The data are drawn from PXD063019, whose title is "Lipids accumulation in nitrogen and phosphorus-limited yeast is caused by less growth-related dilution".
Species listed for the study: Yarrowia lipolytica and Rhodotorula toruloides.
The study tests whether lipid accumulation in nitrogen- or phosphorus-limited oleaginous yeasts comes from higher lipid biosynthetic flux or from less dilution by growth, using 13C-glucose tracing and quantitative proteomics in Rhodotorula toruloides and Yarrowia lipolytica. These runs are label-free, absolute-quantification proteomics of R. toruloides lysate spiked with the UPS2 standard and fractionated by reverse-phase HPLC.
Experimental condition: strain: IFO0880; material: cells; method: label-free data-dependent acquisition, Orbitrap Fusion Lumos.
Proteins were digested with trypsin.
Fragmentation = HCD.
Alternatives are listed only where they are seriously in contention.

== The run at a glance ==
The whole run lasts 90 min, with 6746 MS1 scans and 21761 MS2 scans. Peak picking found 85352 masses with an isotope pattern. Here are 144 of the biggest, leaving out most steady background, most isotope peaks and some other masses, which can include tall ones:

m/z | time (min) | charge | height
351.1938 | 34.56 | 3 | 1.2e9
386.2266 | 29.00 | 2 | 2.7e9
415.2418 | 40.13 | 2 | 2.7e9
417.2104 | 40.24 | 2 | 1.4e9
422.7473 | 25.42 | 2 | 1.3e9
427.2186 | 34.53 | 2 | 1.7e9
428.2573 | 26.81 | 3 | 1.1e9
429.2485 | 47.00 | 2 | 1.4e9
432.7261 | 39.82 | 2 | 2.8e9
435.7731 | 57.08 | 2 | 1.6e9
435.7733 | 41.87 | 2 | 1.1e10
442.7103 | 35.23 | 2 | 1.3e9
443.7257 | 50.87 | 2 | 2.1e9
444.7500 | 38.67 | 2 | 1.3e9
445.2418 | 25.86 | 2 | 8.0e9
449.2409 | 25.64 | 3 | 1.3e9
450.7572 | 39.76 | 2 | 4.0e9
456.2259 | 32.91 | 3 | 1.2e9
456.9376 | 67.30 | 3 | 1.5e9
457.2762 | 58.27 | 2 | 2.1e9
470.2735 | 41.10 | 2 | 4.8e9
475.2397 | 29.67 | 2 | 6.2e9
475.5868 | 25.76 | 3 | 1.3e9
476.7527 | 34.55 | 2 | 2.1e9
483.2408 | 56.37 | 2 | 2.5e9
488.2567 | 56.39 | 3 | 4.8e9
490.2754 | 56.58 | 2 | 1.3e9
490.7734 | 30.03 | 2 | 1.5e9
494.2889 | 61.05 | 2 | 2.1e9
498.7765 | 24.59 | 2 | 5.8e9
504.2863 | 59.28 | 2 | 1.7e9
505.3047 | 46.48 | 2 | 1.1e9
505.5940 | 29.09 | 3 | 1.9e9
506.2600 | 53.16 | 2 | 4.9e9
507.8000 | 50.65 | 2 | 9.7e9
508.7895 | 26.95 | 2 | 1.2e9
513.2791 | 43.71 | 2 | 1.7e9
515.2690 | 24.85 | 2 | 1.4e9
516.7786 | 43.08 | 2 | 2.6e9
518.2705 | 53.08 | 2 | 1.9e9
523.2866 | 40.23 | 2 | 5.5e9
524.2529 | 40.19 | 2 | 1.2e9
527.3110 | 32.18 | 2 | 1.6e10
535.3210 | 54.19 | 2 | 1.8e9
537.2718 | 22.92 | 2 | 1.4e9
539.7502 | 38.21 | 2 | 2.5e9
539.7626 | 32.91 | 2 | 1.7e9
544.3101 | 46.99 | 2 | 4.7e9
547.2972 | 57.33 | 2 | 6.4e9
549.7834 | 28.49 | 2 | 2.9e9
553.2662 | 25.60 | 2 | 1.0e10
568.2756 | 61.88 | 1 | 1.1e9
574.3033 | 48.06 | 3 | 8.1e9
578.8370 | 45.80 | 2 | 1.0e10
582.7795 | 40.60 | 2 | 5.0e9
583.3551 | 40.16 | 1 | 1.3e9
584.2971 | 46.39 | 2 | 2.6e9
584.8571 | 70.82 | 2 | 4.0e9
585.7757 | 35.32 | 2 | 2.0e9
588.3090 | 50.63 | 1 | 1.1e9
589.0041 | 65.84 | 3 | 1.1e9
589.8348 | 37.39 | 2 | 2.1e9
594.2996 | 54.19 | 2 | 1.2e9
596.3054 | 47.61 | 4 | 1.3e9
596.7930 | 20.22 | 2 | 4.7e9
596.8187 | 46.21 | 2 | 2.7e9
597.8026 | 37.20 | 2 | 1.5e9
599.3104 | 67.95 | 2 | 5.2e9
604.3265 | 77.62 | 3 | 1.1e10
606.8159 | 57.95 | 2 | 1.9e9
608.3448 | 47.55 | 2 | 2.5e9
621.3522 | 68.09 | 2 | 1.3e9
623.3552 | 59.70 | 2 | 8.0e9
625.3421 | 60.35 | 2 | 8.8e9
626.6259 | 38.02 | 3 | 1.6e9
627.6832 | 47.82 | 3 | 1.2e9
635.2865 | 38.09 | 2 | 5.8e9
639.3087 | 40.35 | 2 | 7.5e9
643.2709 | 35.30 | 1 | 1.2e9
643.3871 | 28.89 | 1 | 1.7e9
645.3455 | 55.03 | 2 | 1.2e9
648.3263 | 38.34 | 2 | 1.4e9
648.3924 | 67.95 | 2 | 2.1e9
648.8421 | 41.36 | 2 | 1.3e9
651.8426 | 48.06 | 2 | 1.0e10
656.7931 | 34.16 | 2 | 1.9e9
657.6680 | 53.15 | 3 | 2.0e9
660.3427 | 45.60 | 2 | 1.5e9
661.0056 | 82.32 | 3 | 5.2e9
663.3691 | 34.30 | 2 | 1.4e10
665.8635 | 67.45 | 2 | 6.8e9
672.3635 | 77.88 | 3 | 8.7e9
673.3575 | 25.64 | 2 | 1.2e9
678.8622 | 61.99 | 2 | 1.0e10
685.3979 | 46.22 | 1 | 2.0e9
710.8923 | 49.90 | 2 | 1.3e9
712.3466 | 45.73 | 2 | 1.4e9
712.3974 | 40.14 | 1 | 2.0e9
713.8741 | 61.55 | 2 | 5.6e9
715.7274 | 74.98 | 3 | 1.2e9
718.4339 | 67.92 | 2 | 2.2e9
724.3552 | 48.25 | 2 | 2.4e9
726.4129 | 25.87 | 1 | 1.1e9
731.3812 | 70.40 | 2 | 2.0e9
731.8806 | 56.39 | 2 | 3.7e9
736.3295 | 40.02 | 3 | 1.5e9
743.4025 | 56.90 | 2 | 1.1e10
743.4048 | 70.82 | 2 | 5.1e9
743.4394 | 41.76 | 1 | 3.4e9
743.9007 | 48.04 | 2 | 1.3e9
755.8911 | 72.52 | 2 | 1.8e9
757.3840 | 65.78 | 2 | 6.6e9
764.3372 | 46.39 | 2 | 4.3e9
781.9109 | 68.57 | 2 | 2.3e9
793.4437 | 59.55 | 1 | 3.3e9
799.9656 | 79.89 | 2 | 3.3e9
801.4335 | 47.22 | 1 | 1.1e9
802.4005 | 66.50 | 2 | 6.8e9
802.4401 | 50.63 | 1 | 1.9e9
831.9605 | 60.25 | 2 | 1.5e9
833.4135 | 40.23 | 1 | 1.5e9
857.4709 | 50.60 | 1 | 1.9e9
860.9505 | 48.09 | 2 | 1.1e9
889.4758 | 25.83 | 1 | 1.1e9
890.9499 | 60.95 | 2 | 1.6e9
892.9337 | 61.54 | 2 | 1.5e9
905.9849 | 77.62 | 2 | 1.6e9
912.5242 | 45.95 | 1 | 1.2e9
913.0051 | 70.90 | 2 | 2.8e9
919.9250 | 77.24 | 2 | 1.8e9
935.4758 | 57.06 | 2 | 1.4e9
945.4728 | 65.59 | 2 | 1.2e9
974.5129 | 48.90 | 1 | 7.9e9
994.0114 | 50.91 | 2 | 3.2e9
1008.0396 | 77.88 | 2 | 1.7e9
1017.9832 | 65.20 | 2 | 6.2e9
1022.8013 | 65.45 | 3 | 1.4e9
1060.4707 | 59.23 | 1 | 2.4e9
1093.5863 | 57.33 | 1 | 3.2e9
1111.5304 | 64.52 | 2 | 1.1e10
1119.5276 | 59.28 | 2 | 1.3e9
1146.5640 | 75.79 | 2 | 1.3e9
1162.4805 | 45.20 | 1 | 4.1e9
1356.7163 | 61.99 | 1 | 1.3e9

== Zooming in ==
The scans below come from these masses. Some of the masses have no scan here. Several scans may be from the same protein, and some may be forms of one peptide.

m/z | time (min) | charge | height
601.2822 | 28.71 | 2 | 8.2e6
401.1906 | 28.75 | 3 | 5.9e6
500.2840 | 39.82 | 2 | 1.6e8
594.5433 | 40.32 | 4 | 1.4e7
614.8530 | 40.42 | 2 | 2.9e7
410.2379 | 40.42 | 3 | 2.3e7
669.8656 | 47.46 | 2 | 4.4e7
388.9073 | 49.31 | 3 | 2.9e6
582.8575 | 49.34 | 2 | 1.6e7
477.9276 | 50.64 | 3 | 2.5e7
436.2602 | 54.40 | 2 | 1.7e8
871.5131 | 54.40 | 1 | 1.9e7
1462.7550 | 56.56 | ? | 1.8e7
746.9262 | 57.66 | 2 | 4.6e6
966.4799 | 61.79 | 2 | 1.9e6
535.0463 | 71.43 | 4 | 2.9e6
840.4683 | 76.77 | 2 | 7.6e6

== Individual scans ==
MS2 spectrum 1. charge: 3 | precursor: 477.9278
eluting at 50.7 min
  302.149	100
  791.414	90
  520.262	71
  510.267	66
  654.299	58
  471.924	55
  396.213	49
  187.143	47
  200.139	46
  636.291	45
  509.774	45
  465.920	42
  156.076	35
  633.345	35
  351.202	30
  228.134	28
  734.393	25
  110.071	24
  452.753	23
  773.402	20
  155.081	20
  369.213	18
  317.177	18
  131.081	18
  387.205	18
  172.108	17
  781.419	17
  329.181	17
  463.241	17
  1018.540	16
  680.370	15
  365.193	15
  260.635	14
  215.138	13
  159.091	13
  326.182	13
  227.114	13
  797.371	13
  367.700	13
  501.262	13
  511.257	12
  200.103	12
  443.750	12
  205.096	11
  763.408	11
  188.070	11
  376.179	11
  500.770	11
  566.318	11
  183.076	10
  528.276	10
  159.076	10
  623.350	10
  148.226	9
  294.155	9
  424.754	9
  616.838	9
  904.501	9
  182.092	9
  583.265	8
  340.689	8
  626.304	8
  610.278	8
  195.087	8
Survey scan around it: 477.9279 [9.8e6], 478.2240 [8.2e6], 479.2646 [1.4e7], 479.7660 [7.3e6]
Peak assignments: 156.076 = y1+ | 227.114 = y2+ | 326.182 = y3+ | 463.241 = y4+ | 520.262 = y5+ | 260.635 = y5++ | 633.345 = y6+ | 317.177 = y6++ | 734.393 = y7+ | 367.700 = y7++ | 791.414 = y8+ | 396.213 = y8++ | 904.501 = y9+ | 452.753 = y9++ | 1018.540 = y10+ | 509.774 = y10++ | 566.318 = y11++ | 616.838 = y12++ | 200.103 = b2+ | 528.276 = b5+ | 773.402 = y8-H2O+ | 387.205 = y8-H2O++ | 443.750 = y9-H2O++ | 500.770 = y10-H2O++ | 501.262 = y10-NH3++ | 182.092 = b2-H2O+ | 183.076 = b2-NH3+ | 510.267 = b5-H2O+ | 623.350 = b6-H2O+ | 680.370 = b7-H2O+ | 781.419 = b8-H2O+ | 172.108 = a2+ | 471.924 = p-H2O+++ | 131.081 = int. GT-CO | 159.076 = int. GT | 187.143 = int. TI-CO | 195.087 = int. GH | 200.139 = int. IN-CO | 215.138 = int. TI | 228.134 = int. IN | 294.155 = int. GHV | 329.181 = int. TIN | 365.193 = int. GHVA | 110.071 = H immonium
Candidate sequences: {"QATINIGTIGHVAH": "99%"}
Protein: Eukaryotic translation initiation factor 2 subunit gamma (FGENESH: predicted gene_11.65, A0A061B552)

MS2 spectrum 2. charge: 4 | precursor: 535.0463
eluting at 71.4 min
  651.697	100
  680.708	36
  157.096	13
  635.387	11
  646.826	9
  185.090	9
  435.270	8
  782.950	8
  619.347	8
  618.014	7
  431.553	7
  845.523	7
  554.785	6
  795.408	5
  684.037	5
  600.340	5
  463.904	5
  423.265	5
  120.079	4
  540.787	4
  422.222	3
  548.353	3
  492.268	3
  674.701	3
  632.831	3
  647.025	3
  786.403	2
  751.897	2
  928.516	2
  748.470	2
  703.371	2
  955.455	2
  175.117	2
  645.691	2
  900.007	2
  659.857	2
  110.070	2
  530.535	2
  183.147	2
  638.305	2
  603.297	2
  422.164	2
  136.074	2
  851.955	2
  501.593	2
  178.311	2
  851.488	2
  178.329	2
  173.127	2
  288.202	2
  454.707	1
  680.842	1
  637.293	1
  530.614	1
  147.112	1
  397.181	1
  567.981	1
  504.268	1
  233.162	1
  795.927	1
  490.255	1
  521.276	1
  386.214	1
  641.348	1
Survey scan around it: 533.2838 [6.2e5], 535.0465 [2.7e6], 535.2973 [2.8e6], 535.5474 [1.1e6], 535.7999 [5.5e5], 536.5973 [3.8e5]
Peak assignments: -
Candidate sequences: unassigned

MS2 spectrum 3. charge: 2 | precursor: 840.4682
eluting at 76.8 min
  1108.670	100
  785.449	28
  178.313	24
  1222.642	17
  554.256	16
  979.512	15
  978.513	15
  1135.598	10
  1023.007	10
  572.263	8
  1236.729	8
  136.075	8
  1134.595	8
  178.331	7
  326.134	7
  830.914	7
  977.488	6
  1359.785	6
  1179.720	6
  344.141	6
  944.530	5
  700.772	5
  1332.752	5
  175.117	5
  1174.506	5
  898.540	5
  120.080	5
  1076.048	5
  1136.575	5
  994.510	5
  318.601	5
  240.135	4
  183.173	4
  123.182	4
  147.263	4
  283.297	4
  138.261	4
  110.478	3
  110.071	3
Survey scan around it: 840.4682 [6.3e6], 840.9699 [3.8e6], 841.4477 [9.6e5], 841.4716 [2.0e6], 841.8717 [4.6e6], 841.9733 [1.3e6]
Peak assignments: 175.117 = y1+ | 785.449 = y7+ | 898.540 = y8+ | 1108.670 = y10+ | 1179.720 = y11+ | 1236.729 = y12+ | 572.263 = b7+ | 240.135 = b3-H2O+ | 554.256 = b7-H2O+
Candidate sequences: {"GTVADGAPIIPISAQ(deam)LR": "80%"}
Protein: Eukaryotic translation initiation factor 2 subunit gamma (FGENESH: predicted gene_11.65, A0A061B552), if the peptide is right

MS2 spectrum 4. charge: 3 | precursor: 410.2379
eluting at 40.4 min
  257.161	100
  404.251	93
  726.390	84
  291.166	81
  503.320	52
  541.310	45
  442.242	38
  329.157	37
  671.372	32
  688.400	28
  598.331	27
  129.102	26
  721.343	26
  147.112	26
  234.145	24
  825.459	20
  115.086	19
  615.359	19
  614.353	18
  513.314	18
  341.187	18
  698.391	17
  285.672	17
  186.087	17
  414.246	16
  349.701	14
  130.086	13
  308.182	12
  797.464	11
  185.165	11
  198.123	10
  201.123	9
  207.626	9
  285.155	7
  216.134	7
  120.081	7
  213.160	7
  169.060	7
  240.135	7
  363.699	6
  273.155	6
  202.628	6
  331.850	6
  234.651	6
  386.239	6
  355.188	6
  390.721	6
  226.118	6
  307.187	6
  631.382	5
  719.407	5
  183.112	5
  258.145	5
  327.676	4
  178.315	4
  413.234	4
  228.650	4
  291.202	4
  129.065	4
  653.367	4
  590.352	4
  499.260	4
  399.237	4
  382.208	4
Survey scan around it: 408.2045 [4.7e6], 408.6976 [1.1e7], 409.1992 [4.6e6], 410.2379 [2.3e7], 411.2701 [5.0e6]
Peak assignments: 147.112 = y1+ | 234.145 = y2+ | 291.166 = y3+ | 404.251 = y4+ | 202.628 = y4++ | 503.320 = y5+ | 631.382 = y6+ | 688.400 = y7+ | 329.157 = b3+ | 442.242 = b4+ | 541.310 = b5+ | 598.331 = b6+ | 726.390 = b7+ | 363.699 = b7++ | 825.459 = b8+ | 413.234 = b8++ | 129.102 = y1-H2O+ | 130.086 = y1-NH3+ | 216.134 = y2-H2O+ | 273.155 = y3-H2O+ | 386.239 = y4-H2O+ | 614.353 = y6-NH3+ | 307.187 = y6-H2O++ | 671.372 = y7-NH3+ | 355.188 = b7-NH3++ | 414.246 = a4+ | 513.314 = a5+ | 698.391 = a7+ | 797.464 = a8+ | 185.165 = int. LV-CO | 186.087 = int. GQ | 213.160 = int. LV | 240.135 = int. LGS-H2O | 258.145 = int. LGS | 285.155 = int. VGQ
Candidate sequences: {"GDRLVGQVLGSK": "99%"}
Protein: Eukaryotic translation initiation factor 2 subunit gamma (FGENESH: predicted gene_11.65, A0A061B552)

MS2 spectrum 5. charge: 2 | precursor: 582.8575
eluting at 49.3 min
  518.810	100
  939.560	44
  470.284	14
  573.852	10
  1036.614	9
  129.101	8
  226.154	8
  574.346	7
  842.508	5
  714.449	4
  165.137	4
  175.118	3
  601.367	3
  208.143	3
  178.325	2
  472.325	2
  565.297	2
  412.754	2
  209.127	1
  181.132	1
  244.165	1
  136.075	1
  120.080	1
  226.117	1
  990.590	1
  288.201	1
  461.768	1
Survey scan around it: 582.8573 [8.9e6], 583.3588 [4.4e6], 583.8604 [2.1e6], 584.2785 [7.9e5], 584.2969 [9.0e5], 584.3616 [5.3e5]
Peak assignments: 175.118 = y1+ | 288.201 = y2+ | 472.325 = y4+ | 601.367 = y5+ | 714.449 = y6+ | 842.508 = y7+ | 939.560 = y8+ | 470.284 = y8++ | 1036.614 = y9+ | 518.810 = y9++ | 226.154 = b2+ | 990.590 = b9+ | 412.754 = y7-H2O++ | 461.768 = y8-NH3++ | 208.143 = b2-H2O+ | 209.127 = b2-NH3+ | 573.852 = p-H2O++ | 574.346 = p-NH3++ | 226.117 = int. PQ | 565.297 = int. PPQIE
Candidate sequences: {"KPPQIEAILR": "99%"}
Protein: Calcium binding protein 39 (Rt10032_c12g4892, A0A511KLQ0)

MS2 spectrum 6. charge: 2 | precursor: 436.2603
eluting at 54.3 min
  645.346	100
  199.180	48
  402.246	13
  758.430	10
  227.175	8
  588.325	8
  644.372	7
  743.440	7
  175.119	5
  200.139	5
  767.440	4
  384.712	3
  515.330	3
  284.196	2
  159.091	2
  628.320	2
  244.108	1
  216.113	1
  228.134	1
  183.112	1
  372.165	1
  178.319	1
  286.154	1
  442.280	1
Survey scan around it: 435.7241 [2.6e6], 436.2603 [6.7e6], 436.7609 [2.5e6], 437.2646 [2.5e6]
Peak assignments: 175.119 = y1+ | 402.246 = y4+ | 588.325 = y5+ | 645.346 = y6+ | 758.430 = y7+ | 227.175 = b2+ | 284.196 = b3+ | 286.154 = y5-NH3++ | 628.320 = y6-NH3+ | 199.180 = a2+ | 216.113 = int. GW-CO | 228.134 = int. GAV | 244.108 = int. GW | 372.165 = int. GWGA | 159.091 = W immonium
Candidate sequences: {"LIGWGAVR": "99%"}
Protein: Eukaryotic translation initiation factor 2 subunit gamma (FGENESH: predicted gene_11.65, A0A061B552)

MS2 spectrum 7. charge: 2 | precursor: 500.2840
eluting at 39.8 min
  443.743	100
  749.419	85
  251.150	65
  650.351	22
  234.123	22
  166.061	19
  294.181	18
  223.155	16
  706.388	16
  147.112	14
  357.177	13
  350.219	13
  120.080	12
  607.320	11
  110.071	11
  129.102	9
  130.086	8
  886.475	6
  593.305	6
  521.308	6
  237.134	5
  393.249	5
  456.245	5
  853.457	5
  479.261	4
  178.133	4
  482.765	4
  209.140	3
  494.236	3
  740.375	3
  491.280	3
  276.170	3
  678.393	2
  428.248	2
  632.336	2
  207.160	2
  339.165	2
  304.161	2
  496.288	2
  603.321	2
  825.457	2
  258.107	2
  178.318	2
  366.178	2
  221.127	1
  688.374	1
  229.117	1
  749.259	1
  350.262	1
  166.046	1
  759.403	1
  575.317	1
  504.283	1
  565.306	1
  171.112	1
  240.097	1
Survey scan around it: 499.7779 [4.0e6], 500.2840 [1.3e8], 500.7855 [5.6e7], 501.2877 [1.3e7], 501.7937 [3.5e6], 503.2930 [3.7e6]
Peak assignments: 147.112 = y1+ | 294.181 = y2+ | 393.249 = y3+ | 521.308 = y4+ | 650.351 = y5+ | 749.419 = y6+ | 886.475 = y7+ | 443.743 = y7++ | 251.150 = b2+ | 350.219 = b3+ | 479.261 = b4+ | 607.320 = b5+ | 304.161 = b5++ | 706.388 = b6+ | 853.457 = b7+ | 129.102 = y1-H2O+ | 130.086 = y1-NH3+ | 276.170 = y2-H2O+ | 504.283 = y4-NH3+ | 632.336 = y5-H2O+ | 688.374 = b6-H2O+ | 223.155 = a2+ | 678.393 = a6+ | 825.457 = a7+ | 491.280 = p-H2O++ | 209.140 = int. HV-CO | 229.117 = int. VE | 237.134 = int. HV | 240.097 = int. EQ-H2O | 258.107 = int. EQ | 339.165 = int. VEQ-H2O | 357.177 = int. VEQ | 366.178 = int. HVE | 456.245 = int. VEQV | 494.236 = int. HVEQ | 110.071 = H immonium | 120.080 = F immonium
Candidate sequences: {"LHVEQVFK": "99%"}
Protein: Putative 50s ribosomal protein l19 (FGENESH: predicted gene_6.330, A0A0K3CG46)

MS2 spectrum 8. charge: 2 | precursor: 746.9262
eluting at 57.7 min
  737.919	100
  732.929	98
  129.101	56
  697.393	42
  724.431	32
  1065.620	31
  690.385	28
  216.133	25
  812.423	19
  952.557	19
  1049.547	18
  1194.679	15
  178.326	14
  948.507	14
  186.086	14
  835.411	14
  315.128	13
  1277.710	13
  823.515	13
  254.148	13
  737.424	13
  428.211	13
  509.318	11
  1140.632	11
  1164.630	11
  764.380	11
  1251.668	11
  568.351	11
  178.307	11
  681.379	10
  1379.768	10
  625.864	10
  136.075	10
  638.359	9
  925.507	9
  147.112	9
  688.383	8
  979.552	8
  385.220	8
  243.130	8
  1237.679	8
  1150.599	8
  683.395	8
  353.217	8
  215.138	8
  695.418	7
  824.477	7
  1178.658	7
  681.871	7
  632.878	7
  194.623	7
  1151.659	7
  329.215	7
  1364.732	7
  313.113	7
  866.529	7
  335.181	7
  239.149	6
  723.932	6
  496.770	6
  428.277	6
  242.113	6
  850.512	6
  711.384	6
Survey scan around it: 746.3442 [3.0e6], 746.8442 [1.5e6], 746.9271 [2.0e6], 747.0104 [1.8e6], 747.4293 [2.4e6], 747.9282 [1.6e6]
Peak assignments: 147.112 = y1+ | 216.133 = y2+ | 568.351 = y6+ | 823.515 = y8+ | 952.557 = y9+ | 1065.620 = y10+ | 1194.679 = y11+ | 1379.768 = y13+ | 690.385 = y13++ | 428.211 = b4+ | 925.507 = b8+ | 1178.658 = b11+ | 1277.710 = b12+ | 129.101 = y1-H2O+ | 681.379 = y13-H2O++ | 681.871 = y13-NH3++ | 737.919 = p-H2O++ | 254.148 = int. PGV | 315.128 = int. GQE | 353.217 = int. PGVV | 385.220 = int. EVR
Candidate sequences: {"LGQEIEVRPGVVS(-h2o)K": "90%"}
Protein: Eukaryotic translation initiation factor 2 subunit gamma (FGENESH: predicted gene_11.65, A0A061B552)

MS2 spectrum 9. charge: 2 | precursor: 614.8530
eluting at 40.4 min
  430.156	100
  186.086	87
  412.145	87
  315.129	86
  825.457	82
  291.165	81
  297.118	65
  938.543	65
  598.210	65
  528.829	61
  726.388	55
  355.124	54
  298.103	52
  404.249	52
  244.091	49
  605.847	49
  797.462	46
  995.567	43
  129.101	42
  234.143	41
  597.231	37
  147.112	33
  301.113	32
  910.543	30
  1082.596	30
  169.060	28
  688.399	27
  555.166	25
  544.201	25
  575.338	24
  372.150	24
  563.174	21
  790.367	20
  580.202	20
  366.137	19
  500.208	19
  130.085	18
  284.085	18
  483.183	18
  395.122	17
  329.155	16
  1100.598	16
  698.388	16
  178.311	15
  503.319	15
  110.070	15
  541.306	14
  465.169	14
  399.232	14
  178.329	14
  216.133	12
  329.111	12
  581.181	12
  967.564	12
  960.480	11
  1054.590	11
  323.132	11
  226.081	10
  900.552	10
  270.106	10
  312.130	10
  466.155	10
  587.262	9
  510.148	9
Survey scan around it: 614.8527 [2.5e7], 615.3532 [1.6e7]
Same neutral mass as scan 4, in a different charge state and at about the same time. The peaks in common include scan 4's b7+, b8+, y1+, y2+, y3+, y4+, y5+ and y7+.
Peak assignments: 147.112 = y1+ | 234.143 = y2+ | 291.165 = y3+ | 404.249 = y4+ | 503.319 = y5+ | 688.399 = y7+ | 900.552 = y9+ | 528.829 = y10++ | 329.155 = b3+ | 541.306 = b5+ | 726.388 = b7+ | 825.457 = b8+ | 938.543 = b9+ | 995.567 = b10+ | 1082.596 = b11+ | 129.101 = y1-H2O+ | 130.085 = y1-NH3+ | 216.133 = y2-H2O+ | 312.130 = b3-NH3+ | 698.388 = a7+ | 797.462 = a8+ | 910.543 = a9+ | 967.564 = a10+ | 605.847 = p-H2O++
Candidate sequences: {"GDRLVGQVLGSK": "99%"}
Protein: Eukaryotic translation initiation factor 2 subunit gamma (FGENESH: predicted gene_11.65, A0A061B552)

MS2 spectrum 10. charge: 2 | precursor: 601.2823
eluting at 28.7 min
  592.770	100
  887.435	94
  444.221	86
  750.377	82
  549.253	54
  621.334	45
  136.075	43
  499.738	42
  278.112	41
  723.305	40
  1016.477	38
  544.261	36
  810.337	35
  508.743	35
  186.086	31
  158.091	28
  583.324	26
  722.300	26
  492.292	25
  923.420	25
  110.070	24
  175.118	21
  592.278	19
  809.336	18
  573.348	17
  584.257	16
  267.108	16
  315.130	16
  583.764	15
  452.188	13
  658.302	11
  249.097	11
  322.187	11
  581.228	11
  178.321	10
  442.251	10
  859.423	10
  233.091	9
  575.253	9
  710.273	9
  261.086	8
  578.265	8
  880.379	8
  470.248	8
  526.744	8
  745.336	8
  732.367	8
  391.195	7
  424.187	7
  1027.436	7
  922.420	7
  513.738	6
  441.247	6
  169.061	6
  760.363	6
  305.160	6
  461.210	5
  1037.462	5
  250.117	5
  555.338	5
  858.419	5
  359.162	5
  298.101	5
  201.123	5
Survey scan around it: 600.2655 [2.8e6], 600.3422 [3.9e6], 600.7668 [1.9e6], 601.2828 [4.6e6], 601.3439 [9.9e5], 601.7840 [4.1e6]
Peak assignments: 175.118 = y1+ | 322.187 = y2+ | 492.292 = y4+ | 621.334 = y5+ | 750.377 = y6+ | 887.435 = y7+ | 444.221 = y7++ | 1016.477 = y8+ | 508.743 = y8++ | 544.261 = y9++ | 186.086 = b2+ | 315.130 = b3+ | 452.188 = b4+ | 581.228 = b5+ | 710.273 = b6+ | 880.379 = b8+ | 1027.436 = b9+ | 305.160 = y2-NH3+ | 732.367 = y6-H2O+ | 499.738 = y8-H2O++ | 169.061 = b2-NH3+ | 298.101 = b3-NH3+ | 158.091 = a2+ | 592.278 = p-H2O++ | 592.770 = p-NH3++ | 249.097 = int. EH-H2O | 267.108 = int. EH | 110.070 = H immonium
Candidate sequences: {"NAEHEEGIFR": "99%"}
Protein: BY PROTMAP: gi|647401296|emb|CDR47433.1| RHTO0S14e03642g1_1 [Rhodosporidium toruloides] (FGENESH: predicted gene_2.649, A0A0K3C7E0)

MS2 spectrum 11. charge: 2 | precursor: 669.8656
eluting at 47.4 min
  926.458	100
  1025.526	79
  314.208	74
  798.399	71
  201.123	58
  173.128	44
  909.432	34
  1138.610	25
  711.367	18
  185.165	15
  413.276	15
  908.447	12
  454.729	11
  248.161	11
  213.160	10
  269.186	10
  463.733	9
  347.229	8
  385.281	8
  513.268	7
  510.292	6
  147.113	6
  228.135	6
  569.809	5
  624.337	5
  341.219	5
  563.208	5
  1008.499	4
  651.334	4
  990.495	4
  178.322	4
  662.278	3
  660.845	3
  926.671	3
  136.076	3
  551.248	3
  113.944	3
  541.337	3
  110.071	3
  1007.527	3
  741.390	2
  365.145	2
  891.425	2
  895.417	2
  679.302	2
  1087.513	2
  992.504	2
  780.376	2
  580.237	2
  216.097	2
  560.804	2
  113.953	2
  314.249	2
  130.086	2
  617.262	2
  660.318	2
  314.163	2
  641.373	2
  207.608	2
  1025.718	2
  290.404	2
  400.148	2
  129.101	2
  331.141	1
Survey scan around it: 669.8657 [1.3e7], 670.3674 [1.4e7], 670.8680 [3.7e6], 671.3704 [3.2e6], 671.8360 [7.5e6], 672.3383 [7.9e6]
Peak assignments: 147.113 = y1+ | 248.161 = y2+ | 347.229 = y3+ | 510.292 = y4+ | 624.337 = y5+ | 711.367 = y6+ | 798.399 = y7+ | 926.458 = y8+ | 463.733 = y8++ | 1025.526 = y9+ | 513.268 = y9++ | 1138.610 = y10+ | 569.809 = y10++ | 201.123 = b2+ | 314.208 = b3+ | 413.276 = b4+ | 541.337 = b5+ | 992.504 = b9+ | 129.101 = y1-H2O+ | 130.086 = y1-NH3+ | 908.447 = y8-H2O+ | 909.432 = y8-NH3+ | 454.729 = y8-H2O++ | 1008.499 = y9-NH3+ | 560.804 = y10-H2O++ | 173.128 = a2+ | 385.281 = a4+ | 185.165 = int. LV-CO | 213.160 = int. LV | 216.097 = int. QS | 228.135 = int. VQ | 341.219 = int. LVQ | 365.145 = int. SNY | 136.076 = Y immonium
Candidate sequences: {"SLLVQSSNYVTK": "99%"}
Protein: Calcium binding protein 39 (Rt10032_c12g4892, A0A511KLQ0)

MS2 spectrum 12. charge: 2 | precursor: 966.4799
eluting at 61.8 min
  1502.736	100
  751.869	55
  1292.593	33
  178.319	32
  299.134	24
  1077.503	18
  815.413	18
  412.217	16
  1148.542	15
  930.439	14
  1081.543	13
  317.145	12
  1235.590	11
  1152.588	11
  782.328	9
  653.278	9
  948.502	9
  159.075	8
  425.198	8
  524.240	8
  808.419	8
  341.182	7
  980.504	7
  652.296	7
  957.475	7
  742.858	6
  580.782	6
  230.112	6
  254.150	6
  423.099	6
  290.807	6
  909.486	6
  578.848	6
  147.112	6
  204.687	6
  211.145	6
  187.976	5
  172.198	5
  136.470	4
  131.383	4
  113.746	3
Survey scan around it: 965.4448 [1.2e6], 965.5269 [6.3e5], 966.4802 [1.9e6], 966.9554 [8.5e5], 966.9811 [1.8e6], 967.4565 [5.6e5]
Peak assignments: 815.413 = y7+ | 930.439 = y8+ | 1077.503 = y9+ | 1148.542 = y10+ | 1235.590 = y11+ | 1292.593 = y12+ | 1502.736 = y14+ | 751.869 = y14++ | 808.419 = y15++ | 159.075 = b2+ | 230.112 = b3+ | 317.145 = b4+ | 742.858 = y14-H2O++ | 299.134 = b4-H2O+ | 412.217 = b5-H2O+ | 957.475 = p-H2O++ | 211.145 = int. LP
Candidate sequences: {"SAASLPLGSAFDAGQQQQR": "99%"}
Protein: BY PROTMAP: gi|647401296|emb|CDR47433.1| RHTO0S14e03642g1_1 [Rhodosporidium toruloides] (FGENESH: predicted gene_2.649, A0A0K3C7E0)

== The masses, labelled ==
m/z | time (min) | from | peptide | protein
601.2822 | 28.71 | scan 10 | NAEHEEGIFR | BY PROTMAP: gi|647401296|emb|CDR47433.1| RHTO0S14e03642g1_1 [Rhodosporidium toruloides] (A0A0K3C7E0)
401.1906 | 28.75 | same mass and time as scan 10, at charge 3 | NAEHEEGIFR | BY PROTMAP: gi|647401296|emb|CDR47433.1| RHTO0S14e03642g1_1 [Rhodosporidium toruloides] (A0A0K3C7E0)
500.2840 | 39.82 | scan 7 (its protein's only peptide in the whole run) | LHVEQVFK | Putative 50s ribosomal protein l19 (A0A0K3CG46) (rests on one peptide)
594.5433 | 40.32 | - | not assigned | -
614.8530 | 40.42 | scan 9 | GDRLVGQVLGSK | Eukaryotic translation initiation factor 2 subunit gamma (A0A061B552)
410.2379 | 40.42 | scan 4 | GDRLVGQVLGSK | Eukaryotic translation initiation factor 2 subunit gamma (A0A061B552)
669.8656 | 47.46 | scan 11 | SLLVQSSNYVTK | Calcium binding protein 39 (A0A511KLQ0)
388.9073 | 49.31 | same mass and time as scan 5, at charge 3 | KPPQIEAILR | Calcium binding protein 39 (A0A511KLQ0)
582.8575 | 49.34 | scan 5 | KPPQIEAILR | Calcium binding protein 39 (A0A511KLQ0)
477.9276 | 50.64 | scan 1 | QATINIGTIGHVAH | Eukaryotic translation initiation factor 2 subunit gamma (A0A061B552)
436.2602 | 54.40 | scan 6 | LIGWGAVR | Eukaryotic translation initiation factor 2 subunit gamma (A0A061B552)
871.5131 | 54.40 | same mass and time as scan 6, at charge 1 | LIGWGAVR | Eukaryotic translation initiation factor 2 subunit gamma (A0A061B552)
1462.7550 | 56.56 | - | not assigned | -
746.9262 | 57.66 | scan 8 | LGQEIEVRPGVVS(-h2o)K | Eukaryotic translation initiation factor 2 subunit gamma (A0A061B552)
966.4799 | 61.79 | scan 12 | SAASLPLGSAFDAGQQQQR | BY PROTMAP: gi|647401296|emb|CDR47433.1| RHTO0S14e03642g1_1 [Rhodosporidium toruloides] (A0A0K3C7E0)
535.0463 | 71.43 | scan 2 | not assigned | -
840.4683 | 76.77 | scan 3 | GTVADGAPIIPISAQ(deam)LR (uncertain) | Eukaryotic translation initiation factor 2 subunit gamma (A0A061B552), if the peptide is right

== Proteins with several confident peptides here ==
- Scans 1, 4, 6, 8 and 9: 4 peptides of Eukaryotic translation initiation factor 2 subunit gamma (FGENESH: predicted gene_11.65, A0A061B552). These scans cover residues 73-86, 324-337, 384-395 and 486-493 of its 503 residues. Scan 3 may belong here too.
- Scans 5 and 11: 2 peptides of Calcium binding protein 39 (Rt10032_c12g4892, A0A511KLQ0). These scans cover residues 217-228 and 289-298 of its 334 residues.
- Scans 10 and 12: 2 peptides of BY PROTMAP: gi|647401296|emb|CDR47433.1| RHTO0S14e03642g1_1 [Rhodosporidium toruloides] (FGENESH: predicted gene_2.649, A0A0K3C7E0). These scans cover residues 364-382 and 989-998 of its 1267 residues.